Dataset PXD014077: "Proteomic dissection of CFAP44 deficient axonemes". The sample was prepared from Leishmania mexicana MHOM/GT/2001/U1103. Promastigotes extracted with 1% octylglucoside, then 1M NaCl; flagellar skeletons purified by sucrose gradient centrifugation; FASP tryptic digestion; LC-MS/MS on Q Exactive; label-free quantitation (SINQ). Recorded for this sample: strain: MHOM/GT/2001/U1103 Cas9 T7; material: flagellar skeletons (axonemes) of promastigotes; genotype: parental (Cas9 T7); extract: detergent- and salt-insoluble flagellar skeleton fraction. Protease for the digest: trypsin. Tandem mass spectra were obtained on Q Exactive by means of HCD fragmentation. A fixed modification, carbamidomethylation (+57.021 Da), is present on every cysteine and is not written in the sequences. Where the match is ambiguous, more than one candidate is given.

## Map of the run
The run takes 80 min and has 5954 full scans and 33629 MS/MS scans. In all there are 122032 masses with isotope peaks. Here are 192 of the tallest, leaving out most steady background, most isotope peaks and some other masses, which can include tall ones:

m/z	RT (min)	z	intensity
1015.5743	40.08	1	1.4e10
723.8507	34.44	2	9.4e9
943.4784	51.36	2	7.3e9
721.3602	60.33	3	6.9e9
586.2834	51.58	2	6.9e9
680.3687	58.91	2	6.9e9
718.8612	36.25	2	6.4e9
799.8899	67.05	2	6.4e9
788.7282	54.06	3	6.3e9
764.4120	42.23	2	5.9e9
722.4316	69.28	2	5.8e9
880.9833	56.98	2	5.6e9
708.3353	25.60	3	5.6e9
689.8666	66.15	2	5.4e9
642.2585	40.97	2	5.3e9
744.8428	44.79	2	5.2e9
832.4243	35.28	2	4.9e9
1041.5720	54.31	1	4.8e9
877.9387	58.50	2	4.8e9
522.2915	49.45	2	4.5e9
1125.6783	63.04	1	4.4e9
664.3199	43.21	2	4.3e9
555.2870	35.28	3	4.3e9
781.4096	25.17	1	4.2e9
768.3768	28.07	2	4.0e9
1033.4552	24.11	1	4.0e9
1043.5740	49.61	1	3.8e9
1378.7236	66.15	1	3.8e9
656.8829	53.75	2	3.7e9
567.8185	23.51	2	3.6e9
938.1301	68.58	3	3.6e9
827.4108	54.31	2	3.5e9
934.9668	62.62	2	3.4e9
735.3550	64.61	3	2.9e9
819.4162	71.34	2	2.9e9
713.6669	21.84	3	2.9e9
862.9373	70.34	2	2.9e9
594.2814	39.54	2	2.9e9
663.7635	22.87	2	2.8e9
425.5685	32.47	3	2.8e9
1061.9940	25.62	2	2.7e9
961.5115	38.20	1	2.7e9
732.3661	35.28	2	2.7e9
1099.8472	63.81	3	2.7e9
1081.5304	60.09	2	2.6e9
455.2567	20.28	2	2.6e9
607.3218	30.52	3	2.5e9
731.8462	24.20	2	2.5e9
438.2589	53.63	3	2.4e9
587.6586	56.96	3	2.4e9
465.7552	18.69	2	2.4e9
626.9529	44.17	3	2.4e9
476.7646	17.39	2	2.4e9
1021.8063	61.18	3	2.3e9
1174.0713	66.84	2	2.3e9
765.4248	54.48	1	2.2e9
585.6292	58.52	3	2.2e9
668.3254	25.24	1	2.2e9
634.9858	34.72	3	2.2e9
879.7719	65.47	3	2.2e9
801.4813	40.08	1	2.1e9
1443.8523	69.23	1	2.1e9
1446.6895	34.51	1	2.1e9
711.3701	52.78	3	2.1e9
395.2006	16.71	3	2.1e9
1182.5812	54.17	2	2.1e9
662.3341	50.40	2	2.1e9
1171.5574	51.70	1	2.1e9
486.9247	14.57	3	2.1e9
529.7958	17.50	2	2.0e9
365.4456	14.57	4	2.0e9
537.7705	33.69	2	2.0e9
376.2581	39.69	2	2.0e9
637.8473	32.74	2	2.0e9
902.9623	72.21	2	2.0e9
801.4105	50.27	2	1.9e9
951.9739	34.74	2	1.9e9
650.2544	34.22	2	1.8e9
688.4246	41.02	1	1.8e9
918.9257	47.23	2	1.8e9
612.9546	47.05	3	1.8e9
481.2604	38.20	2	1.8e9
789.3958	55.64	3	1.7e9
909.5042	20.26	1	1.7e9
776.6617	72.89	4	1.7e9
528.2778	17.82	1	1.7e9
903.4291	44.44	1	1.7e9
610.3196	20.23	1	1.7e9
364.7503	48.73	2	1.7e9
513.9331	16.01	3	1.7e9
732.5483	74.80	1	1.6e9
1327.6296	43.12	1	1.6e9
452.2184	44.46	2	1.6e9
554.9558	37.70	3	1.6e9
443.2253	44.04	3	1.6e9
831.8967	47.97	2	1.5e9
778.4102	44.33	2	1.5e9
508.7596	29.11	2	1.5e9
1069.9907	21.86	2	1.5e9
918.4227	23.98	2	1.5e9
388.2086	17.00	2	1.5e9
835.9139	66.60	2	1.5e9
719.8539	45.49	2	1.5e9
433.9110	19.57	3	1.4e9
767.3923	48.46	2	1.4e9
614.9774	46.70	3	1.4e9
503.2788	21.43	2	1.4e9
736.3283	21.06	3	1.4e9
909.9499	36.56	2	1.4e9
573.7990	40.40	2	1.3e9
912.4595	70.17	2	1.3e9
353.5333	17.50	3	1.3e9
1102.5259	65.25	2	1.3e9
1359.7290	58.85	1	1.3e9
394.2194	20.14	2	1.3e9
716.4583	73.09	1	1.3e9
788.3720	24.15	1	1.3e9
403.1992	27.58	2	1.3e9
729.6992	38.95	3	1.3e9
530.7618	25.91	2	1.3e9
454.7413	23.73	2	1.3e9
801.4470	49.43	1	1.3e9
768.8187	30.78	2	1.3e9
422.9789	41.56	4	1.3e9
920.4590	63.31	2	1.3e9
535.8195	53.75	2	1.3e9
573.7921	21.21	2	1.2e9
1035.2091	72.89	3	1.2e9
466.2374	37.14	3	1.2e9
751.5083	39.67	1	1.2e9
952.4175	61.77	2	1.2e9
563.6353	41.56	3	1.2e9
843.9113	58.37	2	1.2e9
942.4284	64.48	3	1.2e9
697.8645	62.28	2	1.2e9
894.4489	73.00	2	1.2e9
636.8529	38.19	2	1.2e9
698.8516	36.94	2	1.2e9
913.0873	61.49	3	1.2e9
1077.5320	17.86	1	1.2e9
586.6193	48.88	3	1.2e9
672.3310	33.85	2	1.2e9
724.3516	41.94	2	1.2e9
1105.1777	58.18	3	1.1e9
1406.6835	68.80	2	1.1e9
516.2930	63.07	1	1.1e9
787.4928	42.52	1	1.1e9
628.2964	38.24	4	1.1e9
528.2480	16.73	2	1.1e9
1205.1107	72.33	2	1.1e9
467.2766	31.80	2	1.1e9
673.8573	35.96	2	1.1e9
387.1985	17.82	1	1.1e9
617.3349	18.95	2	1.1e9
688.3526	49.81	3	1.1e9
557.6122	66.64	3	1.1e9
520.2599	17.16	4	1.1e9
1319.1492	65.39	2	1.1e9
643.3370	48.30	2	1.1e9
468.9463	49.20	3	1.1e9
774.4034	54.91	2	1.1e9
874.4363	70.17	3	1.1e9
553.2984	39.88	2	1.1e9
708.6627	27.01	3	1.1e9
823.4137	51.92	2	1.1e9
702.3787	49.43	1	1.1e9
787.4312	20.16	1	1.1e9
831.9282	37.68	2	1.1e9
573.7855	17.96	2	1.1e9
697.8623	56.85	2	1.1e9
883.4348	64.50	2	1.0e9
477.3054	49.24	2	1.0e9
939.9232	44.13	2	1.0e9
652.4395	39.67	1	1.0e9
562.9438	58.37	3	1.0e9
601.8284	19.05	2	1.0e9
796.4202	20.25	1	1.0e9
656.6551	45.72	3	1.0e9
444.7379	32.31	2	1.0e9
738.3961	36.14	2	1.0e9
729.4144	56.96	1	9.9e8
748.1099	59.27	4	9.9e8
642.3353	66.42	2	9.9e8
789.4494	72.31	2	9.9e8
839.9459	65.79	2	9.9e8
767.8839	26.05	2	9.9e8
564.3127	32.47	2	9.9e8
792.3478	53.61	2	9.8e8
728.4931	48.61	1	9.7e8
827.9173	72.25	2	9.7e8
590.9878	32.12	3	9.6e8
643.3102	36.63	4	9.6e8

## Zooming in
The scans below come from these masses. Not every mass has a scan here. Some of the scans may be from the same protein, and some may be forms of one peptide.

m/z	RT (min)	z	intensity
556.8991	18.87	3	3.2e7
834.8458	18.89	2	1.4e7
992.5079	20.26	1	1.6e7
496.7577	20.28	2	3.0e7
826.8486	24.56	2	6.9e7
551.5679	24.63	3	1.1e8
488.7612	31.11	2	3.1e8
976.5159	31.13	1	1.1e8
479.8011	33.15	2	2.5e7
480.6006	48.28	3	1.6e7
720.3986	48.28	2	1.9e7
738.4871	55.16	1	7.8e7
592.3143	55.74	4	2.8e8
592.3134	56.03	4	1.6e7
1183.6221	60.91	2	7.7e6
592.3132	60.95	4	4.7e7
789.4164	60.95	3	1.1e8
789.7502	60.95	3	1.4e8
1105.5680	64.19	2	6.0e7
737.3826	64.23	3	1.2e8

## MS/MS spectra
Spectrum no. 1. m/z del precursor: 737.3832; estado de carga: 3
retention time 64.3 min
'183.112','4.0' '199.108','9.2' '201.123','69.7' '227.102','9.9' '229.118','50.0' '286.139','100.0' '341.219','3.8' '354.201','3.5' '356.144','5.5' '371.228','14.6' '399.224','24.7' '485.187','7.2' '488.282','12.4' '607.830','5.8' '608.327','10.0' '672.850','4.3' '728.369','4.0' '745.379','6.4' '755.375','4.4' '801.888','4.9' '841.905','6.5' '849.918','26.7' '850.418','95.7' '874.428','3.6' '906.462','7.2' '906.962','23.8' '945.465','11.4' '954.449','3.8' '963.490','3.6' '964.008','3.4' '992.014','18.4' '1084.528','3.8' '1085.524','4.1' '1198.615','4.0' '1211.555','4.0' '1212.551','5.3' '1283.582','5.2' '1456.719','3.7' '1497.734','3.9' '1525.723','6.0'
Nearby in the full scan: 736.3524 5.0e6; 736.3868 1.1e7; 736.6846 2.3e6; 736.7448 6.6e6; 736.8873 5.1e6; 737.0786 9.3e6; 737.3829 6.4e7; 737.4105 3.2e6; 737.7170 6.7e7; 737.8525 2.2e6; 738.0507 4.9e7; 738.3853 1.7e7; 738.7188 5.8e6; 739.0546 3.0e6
Marked peaks:
488.28,y4
745.38,y6 +QE
874.43,y7 +E
945.47,y8 +A
607.83,y10²⁺ +LR
849.92,y14²⁺
906.46,y15²⁺ +I
229.12,b2 +DL
286.14,b3 +G
399.22,b4 +L
1084.53,y9-NH3
201.12,a2
371.23,a4
199.11,internal PE-CO
227.10,internal PE
356.14,internal PEE
485.19,internal PEEE
1085.52,y9-NH3 isotope
Interpretation: DLGLIPEEELRAEQEAIER (99%)

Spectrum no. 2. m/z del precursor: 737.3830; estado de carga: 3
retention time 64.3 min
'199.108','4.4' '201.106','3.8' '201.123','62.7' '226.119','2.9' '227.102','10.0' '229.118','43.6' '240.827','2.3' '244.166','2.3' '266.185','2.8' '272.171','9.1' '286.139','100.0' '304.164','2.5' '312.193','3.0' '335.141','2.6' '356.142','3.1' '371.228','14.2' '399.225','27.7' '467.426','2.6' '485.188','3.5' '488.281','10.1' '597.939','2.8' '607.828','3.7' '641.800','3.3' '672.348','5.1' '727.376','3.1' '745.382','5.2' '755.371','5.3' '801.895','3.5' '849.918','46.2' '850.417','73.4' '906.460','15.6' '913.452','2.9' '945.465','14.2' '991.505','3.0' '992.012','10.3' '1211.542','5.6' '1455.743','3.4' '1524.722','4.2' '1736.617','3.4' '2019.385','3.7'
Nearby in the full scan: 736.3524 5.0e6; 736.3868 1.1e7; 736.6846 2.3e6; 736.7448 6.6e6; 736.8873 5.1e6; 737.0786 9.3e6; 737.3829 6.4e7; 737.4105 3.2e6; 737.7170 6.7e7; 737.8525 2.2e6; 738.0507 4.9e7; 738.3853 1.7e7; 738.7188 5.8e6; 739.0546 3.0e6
The same precursor as scan 1 and at about the same time. The peaks in common include that scan's b3, b4, y4, y6, y8, y10²⁺, y14²⁺ and y15²⁺.
Marked peaks:
304.16,y2 +ER
488.28,y4 +AI
745.38,y6 +QE
945.47,y8 +AE
607.83,y10²⁺ +LR
672.35,y11²⁺ +E
849.92,y14²⁺ +PEE
906.46,y15²⁺ +I
991.51,y17²⁺ +GL
229.12,b2 +DL
286.14,b3 +G
399.23,b4 +L
727.38,y6-H2O
201.12,a2
371.23,a4
199.11,internal PE-CO
227.10,internal PE
485.19,internal PEEE
850.42,y14²⁺ isotope
Interpretation: DLGLIPEEELRAEQEAIER (99%)

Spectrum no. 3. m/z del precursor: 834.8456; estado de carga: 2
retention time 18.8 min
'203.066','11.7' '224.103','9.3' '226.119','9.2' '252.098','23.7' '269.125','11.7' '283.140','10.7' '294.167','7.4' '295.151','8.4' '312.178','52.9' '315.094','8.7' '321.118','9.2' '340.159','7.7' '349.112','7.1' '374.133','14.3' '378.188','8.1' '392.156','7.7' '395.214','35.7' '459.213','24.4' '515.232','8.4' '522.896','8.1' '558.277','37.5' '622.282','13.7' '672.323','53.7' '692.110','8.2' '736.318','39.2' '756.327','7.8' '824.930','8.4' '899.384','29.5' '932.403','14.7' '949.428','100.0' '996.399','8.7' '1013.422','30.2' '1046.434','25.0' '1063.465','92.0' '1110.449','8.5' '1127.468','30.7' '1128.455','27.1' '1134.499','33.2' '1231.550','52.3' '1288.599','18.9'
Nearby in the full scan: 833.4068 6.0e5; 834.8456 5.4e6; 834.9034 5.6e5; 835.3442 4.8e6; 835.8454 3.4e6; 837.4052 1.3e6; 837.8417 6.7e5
Marked peaks:
312.18,y2 +HR
459.21,y3 +M[+15.9949]
622.28,y4 +Y
736.32,y5 +N
899.38,y6 +Y
1013.42,y7 +N
1127.47,y8 +N
203.07,b2 +SD
374.13,b4 +NG
294.17,y2-H2O
295.15,y2-NH3
395.21,y3-CH4SO
558.28,y4-CH4SO
672.32,y5-CH4SO
949.43,y7-CH4SO
996.40,y7-NH3
1063.47,y8-CH4SO
1110.45,y8-NH3
226.12,internal GPA
269.13,internal NGP
283.14,internal PAN
340.16,internal NGPA
392.16,internal NNY
Interpretation: SDNGPANNYNYM[+15.9949]HR (99%)

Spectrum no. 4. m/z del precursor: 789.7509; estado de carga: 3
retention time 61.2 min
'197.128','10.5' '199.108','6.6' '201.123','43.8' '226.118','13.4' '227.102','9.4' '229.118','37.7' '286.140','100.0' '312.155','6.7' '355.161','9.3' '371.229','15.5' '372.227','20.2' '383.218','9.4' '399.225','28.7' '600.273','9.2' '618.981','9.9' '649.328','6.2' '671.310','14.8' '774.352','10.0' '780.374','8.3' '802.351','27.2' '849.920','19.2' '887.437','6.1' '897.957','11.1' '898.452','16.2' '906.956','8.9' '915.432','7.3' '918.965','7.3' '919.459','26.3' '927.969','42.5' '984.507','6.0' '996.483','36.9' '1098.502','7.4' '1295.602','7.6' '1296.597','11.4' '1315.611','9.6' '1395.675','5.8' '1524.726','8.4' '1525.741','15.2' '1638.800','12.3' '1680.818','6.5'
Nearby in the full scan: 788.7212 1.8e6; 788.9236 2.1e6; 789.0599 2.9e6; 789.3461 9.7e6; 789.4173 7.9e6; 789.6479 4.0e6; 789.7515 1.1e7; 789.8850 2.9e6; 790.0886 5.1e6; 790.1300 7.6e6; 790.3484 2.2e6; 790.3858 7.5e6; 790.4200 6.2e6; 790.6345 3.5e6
Marked peaks:
927.97,y15²⁺
984.51,y16²⁺ +I
229.12,b2 +DL
286.14,b3 +G
399.23,b4 +L
996.48,b9
918.97,y15-H2O²⁺
919.46,y15-NH3²⁺
201.12,a2
371.23,a4
199.11,internal PE-CO
227.10,internal PE
Interpretation: DLGLIPEEELRAEQEAIERR with an M+1 precursor (90%)

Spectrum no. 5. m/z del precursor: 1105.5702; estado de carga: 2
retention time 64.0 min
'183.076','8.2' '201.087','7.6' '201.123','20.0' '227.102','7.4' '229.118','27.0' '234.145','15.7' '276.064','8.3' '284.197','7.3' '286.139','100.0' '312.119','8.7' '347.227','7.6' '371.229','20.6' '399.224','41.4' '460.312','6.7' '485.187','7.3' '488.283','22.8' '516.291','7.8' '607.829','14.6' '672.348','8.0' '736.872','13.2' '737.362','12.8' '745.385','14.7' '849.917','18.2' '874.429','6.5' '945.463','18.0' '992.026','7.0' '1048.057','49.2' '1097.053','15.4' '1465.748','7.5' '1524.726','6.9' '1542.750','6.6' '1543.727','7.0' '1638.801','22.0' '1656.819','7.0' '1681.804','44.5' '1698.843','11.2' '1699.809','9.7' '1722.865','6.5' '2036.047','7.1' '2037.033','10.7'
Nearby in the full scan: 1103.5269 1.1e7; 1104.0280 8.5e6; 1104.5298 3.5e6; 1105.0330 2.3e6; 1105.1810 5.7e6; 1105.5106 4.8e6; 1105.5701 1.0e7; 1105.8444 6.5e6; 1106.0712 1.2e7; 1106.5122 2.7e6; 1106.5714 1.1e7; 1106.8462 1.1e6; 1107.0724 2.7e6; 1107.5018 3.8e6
Same neutral mass as scan 2, in a different charge state and at about the same time. Recurring here: scan 2's b3, b4, y4, y6, y8, y10²⁺, y11²⁺ and y14²⁺.
Marked peaks:
488.28,y4
745.39,y6 +QE
874.43,y7 +E
945.46,y8 +A
607.83,y10²⁺ +LR
672.35,y11²⁺ +E
736.87,y12²⁺ +E
1698.84,y14 +PE
849.92,y14²⁺
1048.06,y18²⁺
229.12,b2 +DL
286.14,b3 +G
399.22,b4 +L
1465.75,b13
1722.87,b15 +QE
1681.80,y14-NH3
201.12,a2
371.23,a4
1097.05,parent-NH3²⁺
183.08,internal AE-H2O
201.09,internal AE
227.10,internal PE
284.20,internal LGL
485.19,internal PEEE
Interpretation: DLGLIPEEELRAEQEAIER (99%)

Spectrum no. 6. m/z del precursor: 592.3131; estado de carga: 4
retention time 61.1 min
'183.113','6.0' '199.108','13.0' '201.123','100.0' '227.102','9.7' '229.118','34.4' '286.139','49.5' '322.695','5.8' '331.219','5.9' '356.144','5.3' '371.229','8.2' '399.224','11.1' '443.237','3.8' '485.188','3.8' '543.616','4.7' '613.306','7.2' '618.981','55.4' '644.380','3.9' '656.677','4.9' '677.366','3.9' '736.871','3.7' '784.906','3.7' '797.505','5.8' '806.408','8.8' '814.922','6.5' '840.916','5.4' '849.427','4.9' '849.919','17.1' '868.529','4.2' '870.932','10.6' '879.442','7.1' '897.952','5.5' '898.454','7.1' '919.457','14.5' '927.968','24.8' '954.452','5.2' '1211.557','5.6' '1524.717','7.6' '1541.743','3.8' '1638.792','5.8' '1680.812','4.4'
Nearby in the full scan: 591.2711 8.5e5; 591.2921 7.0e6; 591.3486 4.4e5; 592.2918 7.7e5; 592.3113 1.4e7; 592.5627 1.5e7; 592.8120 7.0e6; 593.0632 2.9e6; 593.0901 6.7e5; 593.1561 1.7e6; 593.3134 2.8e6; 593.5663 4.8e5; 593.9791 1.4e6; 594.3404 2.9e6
Relative to scan 1, the neutral mass is about 156.10 Da heavier. Recurring here: scan 1's b2, b3 and b4. Moved by the same mass, divided by the ion's charge: scan 1's y4 to 644.38 (y5 here), y14²⁺ to 927.97 (y15²⁺ here).
Marked peaks:
331.22,y2 +RR
644.38,y5 +AIE
322.70,y5²⁺
814.92,y13²⁺
543.62,y13³⁺
879.44,y14²⁺ +E
927.97,y15²⁺ +P
618.98,y15³⁺
656.68,y16³⁺ +I
229.12,b2 +DL
286.14,b3 +G
399.22,b4 +L
443.24,y3-NH3
677.37,y11-NH3²⁺
806.41,y13-NH3²⁺
870.93,y14-NH3²⁺
919.46,y15-NH3²⁺
849.43,b8-H2O
201.12,a2
371.23,a4
199.11,internal PE-CO
227.10,internal PE
356.14,internal PEE
485.19,internal PEEE
Interpretation: DLGLIPEEELRAEQEAIERR (90%)

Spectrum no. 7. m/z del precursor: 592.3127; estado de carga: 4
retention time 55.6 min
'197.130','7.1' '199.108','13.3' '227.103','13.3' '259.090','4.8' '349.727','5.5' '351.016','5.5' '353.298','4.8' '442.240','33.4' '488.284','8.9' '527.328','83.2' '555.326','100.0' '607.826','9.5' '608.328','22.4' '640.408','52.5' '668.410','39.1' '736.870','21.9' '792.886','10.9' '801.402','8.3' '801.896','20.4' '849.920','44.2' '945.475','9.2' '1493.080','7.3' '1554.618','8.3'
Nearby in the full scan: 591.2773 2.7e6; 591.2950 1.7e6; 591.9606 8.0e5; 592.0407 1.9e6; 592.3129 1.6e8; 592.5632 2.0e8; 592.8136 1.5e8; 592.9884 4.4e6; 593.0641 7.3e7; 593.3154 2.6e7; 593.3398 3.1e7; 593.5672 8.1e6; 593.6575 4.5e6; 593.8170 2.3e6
Against scan 1, this peptide measures about 156.09 Da heavier. The peaks in common include scan 1's y4, y8, y10²⁺ and y14²⁺. Shifted by that mass: that scan's b3 to 442.24 (b4 here), b4 to 555.33 (b5 here).
Marked peaks:
488.28,y4
945.48,y8
607.83,y10²⁺ +LR
736.87,y12²⁺ +EE
801.40,y13²⁺ +E
849.92,y14²⁺ +P
442.24,b4
555.33,b5 +L
668.41,b6 +I
792.89,y13-NH3²⁺
527.33,a5
199.11,internal PE-CO
227.10,internal PE
Interpretation: RDLGLIPEEELRAEQEAIER (90%)

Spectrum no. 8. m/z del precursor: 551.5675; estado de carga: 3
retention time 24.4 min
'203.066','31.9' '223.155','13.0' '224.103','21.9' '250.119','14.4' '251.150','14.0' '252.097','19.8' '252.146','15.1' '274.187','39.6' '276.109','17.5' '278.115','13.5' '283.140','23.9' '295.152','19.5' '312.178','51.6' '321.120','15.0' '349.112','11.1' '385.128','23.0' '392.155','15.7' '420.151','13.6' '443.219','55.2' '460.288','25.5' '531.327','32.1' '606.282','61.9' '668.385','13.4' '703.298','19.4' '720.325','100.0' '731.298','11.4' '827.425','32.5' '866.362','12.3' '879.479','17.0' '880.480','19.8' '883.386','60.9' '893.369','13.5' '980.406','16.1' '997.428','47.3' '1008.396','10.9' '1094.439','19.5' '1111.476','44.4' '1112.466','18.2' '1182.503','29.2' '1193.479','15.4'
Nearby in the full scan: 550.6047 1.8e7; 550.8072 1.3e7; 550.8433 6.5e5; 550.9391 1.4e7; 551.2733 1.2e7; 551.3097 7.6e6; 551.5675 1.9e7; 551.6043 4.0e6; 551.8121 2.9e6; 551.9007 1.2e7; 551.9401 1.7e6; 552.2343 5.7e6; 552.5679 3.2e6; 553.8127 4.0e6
Compared with scan 3, this peptide measures about 16.00 Da lighter. The peaks in common include scan 3's b2 and y2. Shifted by that mass: scan 3's y3 to 443.22, y4 to 606.28, y5 to 720.33, y6 to 883.39, y7 to 997.43.
Marked peaks:
312.18,y2 +HR
443.22,y3 +M
606.28,y4 +Y
720.33,y5 +N
883.39,y6 +Y
997.43,y7 +N
1111.48,y8 +N
1182.50,y9 +A
203.07,b2 +SD
295.15,y2-NH3
703.30,y5-NH3
866.36,y6-NH3
980.41,y7-NH3
1094.44,y8-NH3
250.12,internal NY-CO
278.12,internal NY
283.14,internal PAN
392.16,internal NNY
Interpretation: SDNGPANNYNYMHR (99%)

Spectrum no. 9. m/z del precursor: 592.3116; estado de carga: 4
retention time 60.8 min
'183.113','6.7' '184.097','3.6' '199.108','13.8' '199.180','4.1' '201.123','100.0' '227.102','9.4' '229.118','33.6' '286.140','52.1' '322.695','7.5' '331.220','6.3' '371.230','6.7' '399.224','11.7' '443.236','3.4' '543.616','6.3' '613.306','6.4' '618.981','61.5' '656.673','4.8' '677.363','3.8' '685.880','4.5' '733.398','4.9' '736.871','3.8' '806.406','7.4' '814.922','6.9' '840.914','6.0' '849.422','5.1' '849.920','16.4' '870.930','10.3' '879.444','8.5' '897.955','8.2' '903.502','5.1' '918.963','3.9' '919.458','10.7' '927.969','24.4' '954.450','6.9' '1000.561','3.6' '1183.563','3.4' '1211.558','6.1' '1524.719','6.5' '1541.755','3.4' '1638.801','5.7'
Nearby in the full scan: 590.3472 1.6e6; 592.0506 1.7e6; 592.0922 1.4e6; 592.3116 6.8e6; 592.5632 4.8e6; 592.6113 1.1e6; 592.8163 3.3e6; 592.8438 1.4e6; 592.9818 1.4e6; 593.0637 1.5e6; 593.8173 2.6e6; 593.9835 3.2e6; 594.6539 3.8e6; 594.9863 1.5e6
Same precursor as scan 6 and at about the same time. The peaks in common include scan 6's y2, y5²⁺, y13²⁺, y13³⁺, y14²⁺, y15²⁺, y15³⁺ and y16³⁺.
Marked peaks:
331.22,y2 +RR
322.70,y5²⁺ +AIE
685.88,y11²⁺
814.92,y13²⁺ +EE
543.62,y13³⁺
879.44,y14²⁺ +E
927.97,y15²⁺ +P
618.98,y15³⁺
656.67,y16³⁺ +I
229.12,b2 +DL
286.14,b3 +G
399.22,b4 +L
443.24,y3-NH3
677.36,y11-NH3²⁺
806.41,y13-NH3²⁺
870.93,y14-NH3²⁺
918.96,y15-H2O²⁺
919.46,y15-NH3²⁺
201.12,a2
371.23,a4
199.11,internal PE-CO
227.10,internal PE
Interpretation: DLGLIPEEELRAEQEAIERR (90%)

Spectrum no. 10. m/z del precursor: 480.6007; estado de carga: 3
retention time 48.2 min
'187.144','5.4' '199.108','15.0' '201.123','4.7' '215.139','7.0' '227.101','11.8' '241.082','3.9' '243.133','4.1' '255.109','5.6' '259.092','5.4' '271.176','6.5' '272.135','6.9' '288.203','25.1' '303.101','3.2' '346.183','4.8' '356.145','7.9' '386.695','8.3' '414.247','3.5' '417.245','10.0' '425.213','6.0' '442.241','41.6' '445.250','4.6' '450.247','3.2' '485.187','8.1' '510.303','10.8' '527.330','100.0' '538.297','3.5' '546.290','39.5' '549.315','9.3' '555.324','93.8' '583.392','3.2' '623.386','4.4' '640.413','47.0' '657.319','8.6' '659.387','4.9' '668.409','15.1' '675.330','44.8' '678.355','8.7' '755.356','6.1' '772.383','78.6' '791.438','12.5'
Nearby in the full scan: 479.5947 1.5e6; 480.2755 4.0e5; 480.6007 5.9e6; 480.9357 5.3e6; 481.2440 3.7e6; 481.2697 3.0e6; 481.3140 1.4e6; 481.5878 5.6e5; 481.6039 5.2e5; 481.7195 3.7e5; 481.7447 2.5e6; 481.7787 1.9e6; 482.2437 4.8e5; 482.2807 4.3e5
Against scan 7, this peptide measures about 926.44 Da lighter. The peaks in common include that scan's b4, b5 and b6. Moved by the same mass, divided by the ion's charge: that scan's y14²⁺ to 386.70 (y6²⁺ here).
Marked peaks:
288.20,y2 +LR
417.25,y3 +E
546.29,y4 +E
675.33,y5 +E
772.38,y6 +P
386.70,y6²⁺
272.14,b2 +RD
442.24,b4 +LG
555.32,b5 +L
668.41,b6 +I
271.18,y2-NH3
657.32,y5-H2O
755.36,y6-NH3
255.11,b2-NH3
425.21,b4-NH3
538.30,b5-NH3
414.25,a4
527.33,a5
640.41,a6
199.11,internal PE-CO
215.14,internal EL-CO
227.10,internal PE
241.08,internal EE-H2O
243.13,internal EL
259.09,internal EE
356.15,internal PEE
485.19,internal PEEE
Interpretation: RDLGLIPEEELR (99%)
Probably mixed in: AVLEVFQR, 2+, precursor 481.28. Ions: y3 450.25, y4 549.32, y5 678.36, y6 791.44

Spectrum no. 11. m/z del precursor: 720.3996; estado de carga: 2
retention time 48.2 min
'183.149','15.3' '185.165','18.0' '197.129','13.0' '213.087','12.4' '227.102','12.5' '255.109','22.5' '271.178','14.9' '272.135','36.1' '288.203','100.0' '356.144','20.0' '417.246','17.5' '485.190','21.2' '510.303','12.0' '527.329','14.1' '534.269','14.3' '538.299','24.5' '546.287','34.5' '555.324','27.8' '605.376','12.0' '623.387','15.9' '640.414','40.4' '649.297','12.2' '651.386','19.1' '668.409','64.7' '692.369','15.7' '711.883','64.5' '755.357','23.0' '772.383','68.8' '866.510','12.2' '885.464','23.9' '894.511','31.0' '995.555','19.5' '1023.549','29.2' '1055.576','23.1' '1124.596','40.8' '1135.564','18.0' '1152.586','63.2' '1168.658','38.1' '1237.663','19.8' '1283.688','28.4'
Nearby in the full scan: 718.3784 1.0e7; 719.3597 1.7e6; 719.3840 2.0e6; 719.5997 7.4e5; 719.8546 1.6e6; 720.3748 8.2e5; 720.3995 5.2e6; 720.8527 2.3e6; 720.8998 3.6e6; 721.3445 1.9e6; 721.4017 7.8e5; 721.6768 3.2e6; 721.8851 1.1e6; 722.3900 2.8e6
Same neutral mass as scan 10, at another charge and at about the same time. The peaks in common include scan 10's b2, b5, b6, y2, y3, y4 and y6.
Marked peaks:
288.20,y2 +LR
417.25,y3 +E
546.29,y4 +E
772.38,y6 +PE
885.46,y7 +I
1055.58,y9 +GL
1168.66,y10 +L
1283.69,y11 +D
272.14,b2 +RD
555.32,b5 +LGL
668.41,b6 +I
894.51,b8 +PE
1023.55,b9 +E
1152.59,b10 +E
271.18,y2-NH3
755.36,y6-NH3
255.11,b2-NH3
538.30,b5-NH3
651.39,b6-NH3
1135.56,b10-NH3
527.33,a5
640.41,a6
866.51,a8
995.56,a9
1124.60,a10
711.88,parent-NH3²⁺
227.10,internal PE
356.14,internal PEE
485.19,internal PEEE
Interpretation: RDLGLIPEEELR (99%)

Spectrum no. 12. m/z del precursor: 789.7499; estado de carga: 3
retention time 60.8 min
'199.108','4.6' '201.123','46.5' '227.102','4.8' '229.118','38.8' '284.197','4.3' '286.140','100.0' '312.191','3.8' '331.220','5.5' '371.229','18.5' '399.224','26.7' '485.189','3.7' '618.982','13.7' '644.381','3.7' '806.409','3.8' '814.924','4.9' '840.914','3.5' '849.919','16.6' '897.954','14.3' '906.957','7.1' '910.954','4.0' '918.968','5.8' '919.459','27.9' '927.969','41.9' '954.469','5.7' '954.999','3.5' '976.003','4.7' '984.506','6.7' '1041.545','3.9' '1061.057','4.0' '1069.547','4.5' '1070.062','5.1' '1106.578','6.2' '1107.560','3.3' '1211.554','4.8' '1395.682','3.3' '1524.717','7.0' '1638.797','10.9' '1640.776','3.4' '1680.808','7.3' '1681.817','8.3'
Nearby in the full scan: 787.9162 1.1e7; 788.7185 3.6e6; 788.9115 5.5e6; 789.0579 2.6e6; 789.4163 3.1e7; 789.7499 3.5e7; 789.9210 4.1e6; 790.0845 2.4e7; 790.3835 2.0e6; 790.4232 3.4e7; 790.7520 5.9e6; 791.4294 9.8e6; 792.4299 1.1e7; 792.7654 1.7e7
Marked peaks:
331.22,y2 +RR
644.38,y5 +AIE
814.92,y13²⁺
927.97,y15²⁺ +PE
984.51,y16²⁺ +I
229.12,b2 +DL
286.14,b3 +G
399.22,b4 +L
806.41,y13-NH3²⁺
918.97,y15-H2O²⁺
919.46,y15-NH3²⁺
976.00,y16-NH3²⁺
1061.06,y18-NH3²⁺
201.12,a2
371.23,a4
199.11,internal PE-CO
227.10,internal PE
284.20,internal LGL
485.19,internal PEEE
Interpretation: DLGLIPEEELRAEQEAIERR with an M+1 precursor (90%)

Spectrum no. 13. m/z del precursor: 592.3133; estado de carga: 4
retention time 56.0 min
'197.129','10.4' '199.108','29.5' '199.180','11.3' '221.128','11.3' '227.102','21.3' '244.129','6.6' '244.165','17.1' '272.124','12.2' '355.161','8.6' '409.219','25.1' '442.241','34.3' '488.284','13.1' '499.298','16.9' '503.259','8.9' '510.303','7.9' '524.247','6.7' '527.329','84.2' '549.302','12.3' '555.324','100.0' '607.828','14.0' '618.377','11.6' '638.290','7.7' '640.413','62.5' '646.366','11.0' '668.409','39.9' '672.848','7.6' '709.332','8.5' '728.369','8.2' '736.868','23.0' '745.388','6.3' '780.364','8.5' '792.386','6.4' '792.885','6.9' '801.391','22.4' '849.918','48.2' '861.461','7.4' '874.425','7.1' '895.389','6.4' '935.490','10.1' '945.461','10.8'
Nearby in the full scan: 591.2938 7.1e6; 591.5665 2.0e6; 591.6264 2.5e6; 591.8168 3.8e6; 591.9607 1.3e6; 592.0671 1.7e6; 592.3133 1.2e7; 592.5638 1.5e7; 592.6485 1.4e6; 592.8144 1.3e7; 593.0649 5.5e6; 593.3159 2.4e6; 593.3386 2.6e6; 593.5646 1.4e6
Same precursor as scan 7 and at about the same time. Recurring here: that scan's b5, b6, y4, y8, y10²⁺, y12²⁺, y13²⁺ and y14²⁺.
Marked peaks:
488.28,y4
745.39,y6 +QE
874.43,y7 +E
945.46,y8 +A
607.83,y10²⁺ +LR
736.87,y12²⁺ +EE
801.39,y13²⁺ +E
849.92,y14²⁺ +P
442.24,b4
555.32,b5 +L
668.41,b6 +I
792.39,y13-H2O²⁺
792.89,y13-NH3²⁺
527.33,a5
640.41,a6
199.11,internal PE-CO
227.10,internal PE
Interpretation: RDLGLIPEEELRAEQEAIER (99%)

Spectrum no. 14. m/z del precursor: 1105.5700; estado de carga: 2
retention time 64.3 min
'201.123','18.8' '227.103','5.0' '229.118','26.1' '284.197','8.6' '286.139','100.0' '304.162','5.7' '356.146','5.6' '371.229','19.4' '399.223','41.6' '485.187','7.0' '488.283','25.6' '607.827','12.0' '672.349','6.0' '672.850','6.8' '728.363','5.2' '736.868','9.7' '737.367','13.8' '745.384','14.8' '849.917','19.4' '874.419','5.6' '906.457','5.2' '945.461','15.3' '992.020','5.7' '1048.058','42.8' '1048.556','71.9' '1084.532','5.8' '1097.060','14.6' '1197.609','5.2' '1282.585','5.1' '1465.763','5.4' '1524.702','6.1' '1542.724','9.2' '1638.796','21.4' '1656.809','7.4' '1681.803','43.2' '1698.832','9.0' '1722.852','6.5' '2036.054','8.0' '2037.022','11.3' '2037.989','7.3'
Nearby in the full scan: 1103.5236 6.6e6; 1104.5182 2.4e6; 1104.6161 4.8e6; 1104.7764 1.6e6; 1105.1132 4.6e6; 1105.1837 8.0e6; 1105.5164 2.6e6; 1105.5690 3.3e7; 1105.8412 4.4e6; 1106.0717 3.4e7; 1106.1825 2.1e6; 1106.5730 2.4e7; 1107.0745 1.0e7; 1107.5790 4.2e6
The same precursor as scan 5 and at about the same time. Recurring here: scan 5's y7, y8, y10²⁺, y11²⁺, y12²⁺, y14, y14²⁺ and y18²⁺.
Marked peaks:
304.16,y2 +ER
488.28,y4 +AI
745.38,y6 +QE
874.42,y7 +E
945.46,y8 +A
607.83,y10²⁺ +LR
672.35,y11²⁺ +E
736.87,y12²⁺ +E
1698.83,y14 +PE
849.92,y14²⁺
906.46,y15²⁺ +I
1048.06,y18²⁺ +LGL
229.12,b2 +DL
286.14,b3 +G
399.22,b4 +L
1465.76,b13
1722.85,b15 +QE
728.36,y6-NH3
1084.53,y9-NH3
1681.80,y14-NH3
201.12,a2
371.23,a4
1097.06,parent-NH3²⁺
227.10,internal PE
284.20,internal LGL
356.15,internal PEE
485.19,internal PEEE
672.85,y11²⁺ isotope
737.37,y12²⁺ isotope
1048.56,y18²⁺ isotope
Interpretation: DLGLIPEEELRAEQEAIER (99%)

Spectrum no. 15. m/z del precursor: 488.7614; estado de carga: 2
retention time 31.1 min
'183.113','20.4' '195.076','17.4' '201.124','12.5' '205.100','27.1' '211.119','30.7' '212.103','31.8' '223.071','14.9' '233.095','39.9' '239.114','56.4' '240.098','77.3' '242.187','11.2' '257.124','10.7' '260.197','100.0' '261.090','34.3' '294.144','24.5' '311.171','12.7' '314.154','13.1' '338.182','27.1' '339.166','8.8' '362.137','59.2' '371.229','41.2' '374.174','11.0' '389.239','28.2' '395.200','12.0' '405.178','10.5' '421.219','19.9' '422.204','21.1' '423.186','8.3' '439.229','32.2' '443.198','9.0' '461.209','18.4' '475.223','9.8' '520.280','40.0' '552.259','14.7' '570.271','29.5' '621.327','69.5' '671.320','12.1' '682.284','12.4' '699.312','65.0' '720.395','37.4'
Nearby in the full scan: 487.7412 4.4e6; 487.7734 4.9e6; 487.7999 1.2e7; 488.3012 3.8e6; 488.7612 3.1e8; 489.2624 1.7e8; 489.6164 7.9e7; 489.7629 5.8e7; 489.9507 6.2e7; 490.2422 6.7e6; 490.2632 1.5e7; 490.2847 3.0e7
Marked peaks:
260.20,y2 +LK
389.24,y3 +E
520.28,y4 +M
621.33,y5 +T
720.40,y6 +V
257.12,b2 +QQ
242.19,y2-H2O
371.23,y3-H2O
239.11,b2-H2O
240.10,b2-NH3
338.18,b3-H2O
339.17,b3-NH3
439.23,b4-H2O
570.27,b5-H2O
699.31,b6-H2O
183.11,internal VT-H2O
201.12,internal VT
205.10,internal TM-CO
233.10,internal TM
261.09,internal ME
362.14,internal TME
374.17,internal MEL
461.21,internal VTME
475.22,internal TMEL
Interpretation: QQVTMELK (99%)

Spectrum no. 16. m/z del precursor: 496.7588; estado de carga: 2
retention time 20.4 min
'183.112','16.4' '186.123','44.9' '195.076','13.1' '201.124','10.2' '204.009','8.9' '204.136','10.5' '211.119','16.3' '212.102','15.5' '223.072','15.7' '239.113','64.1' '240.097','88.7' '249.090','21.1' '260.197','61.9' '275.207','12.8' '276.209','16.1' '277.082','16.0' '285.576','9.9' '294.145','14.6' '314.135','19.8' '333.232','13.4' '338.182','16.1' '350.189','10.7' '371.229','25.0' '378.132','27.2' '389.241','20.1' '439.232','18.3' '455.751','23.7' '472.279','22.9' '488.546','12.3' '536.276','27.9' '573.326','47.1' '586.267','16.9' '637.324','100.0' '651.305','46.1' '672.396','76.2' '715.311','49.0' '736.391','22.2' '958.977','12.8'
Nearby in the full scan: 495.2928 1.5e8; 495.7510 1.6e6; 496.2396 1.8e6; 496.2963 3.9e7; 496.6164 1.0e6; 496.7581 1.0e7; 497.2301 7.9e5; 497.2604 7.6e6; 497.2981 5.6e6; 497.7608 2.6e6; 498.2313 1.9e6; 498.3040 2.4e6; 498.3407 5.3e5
Against scan 15, this peptide measures about 15.99 Da heavier. The peaks in common include that scan's y2 and y3. Moved by the same mass: scan 15's y4 to 536.28, y5 to 637.32, y6 to 736.39.
Marked peaks:
260.20,y2 +LK
389.24,y3 +E
536.28,y4 +M[+15.9949]
637.32,y5 +T
736.39,y6 +V
371.23,y3-H2O
472.28,y4-CH4SO
573.33,y5-CH4SO
672.40,y6-CH4SO
239.11,b2-H2O
240.10,b2-NH3
338.18,b3-H2O
439.23,b4-H2O
586.27,b5-H2O
715.31,b6-H2O
183.11,internal VT-H2O
201.12,internal VT
249.09,internal TM[+15.9949]
378.13,internal TM[+15.9949]E
Interpretation: QQVTM[+15.9949]ELK (99%)

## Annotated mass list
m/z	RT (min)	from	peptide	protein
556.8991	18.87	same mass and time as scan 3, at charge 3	SDNGPANNYNYM[+15.9949]HR	Uncharacterized protein (E9AS67)
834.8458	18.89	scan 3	SDNGPANNYNYM[+15.9949]HR	Uncharacterized protein (E9AS67)
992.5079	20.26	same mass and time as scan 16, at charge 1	QQVTM[+15.9949]ELK	Uncharacterized protein (E9AS67)
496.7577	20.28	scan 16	QQVTM[+15.9949]ELK	Uncharacterized protein (E9AS67)
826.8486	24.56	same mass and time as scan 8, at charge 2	SDNGPANNYNYMHR	Uncharacterized protein (E9AS67)
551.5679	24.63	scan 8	SDNGPANNYNYMHR	Uncharacterized protein (E9AS67)
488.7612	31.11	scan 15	QQVTMELK	Uncharacterized protein (E9AS67)
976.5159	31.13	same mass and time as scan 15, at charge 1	QQVTMELK	Uncharacterized protein (E9AS67)
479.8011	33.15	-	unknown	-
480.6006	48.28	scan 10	RDLGLIPEEELR	Uncharacterized protein (E9AS67)
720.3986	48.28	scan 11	RDLGLIPEEELR	Uncharacterized protein (E9AS67)
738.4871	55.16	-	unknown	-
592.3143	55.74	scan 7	RDLGLIPEEELRAEQEAIER	Uncharacterized protein (E9AS67)
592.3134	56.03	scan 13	RDLGLIPEEELRAEQEAIER	Uncharacterized protein (E9AS67)
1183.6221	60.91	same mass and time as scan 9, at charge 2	DLGLIPEEELRAEQEAIERR	Uncharacterized protein (E9AS67)
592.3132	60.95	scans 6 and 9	DLGLIPEEELRAEQEAIERR	Uncharacterized protein (E9AS67)
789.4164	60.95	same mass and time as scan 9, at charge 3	DLGLIPEEELRAEQEAIERR	Uncharacterized protein (E9AS67)
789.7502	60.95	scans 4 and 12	DLGLIPEEELRAEQEAIERR with an M+1 precursor	Uncharacterized protein (E9AS67)
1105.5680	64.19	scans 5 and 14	DLGLIPEEELRAEQEAIER	Uncharacterized protein (E9AS67)
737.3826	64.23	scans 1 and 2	DLGLIPEEELRAEQEAIER	Uncharacterized protein (E9AS67)

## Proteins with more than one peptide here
- Scans 1, 2, 3, 4, 5, 6, 7, 8, 9, 10, 11, 12, 13, 14, 15 and 16: 6 peptides of Uncharacterized protein (LMXM_19_1160, E9AS67). These scans cover residues 30-51 and 59-79 of its 369 residues.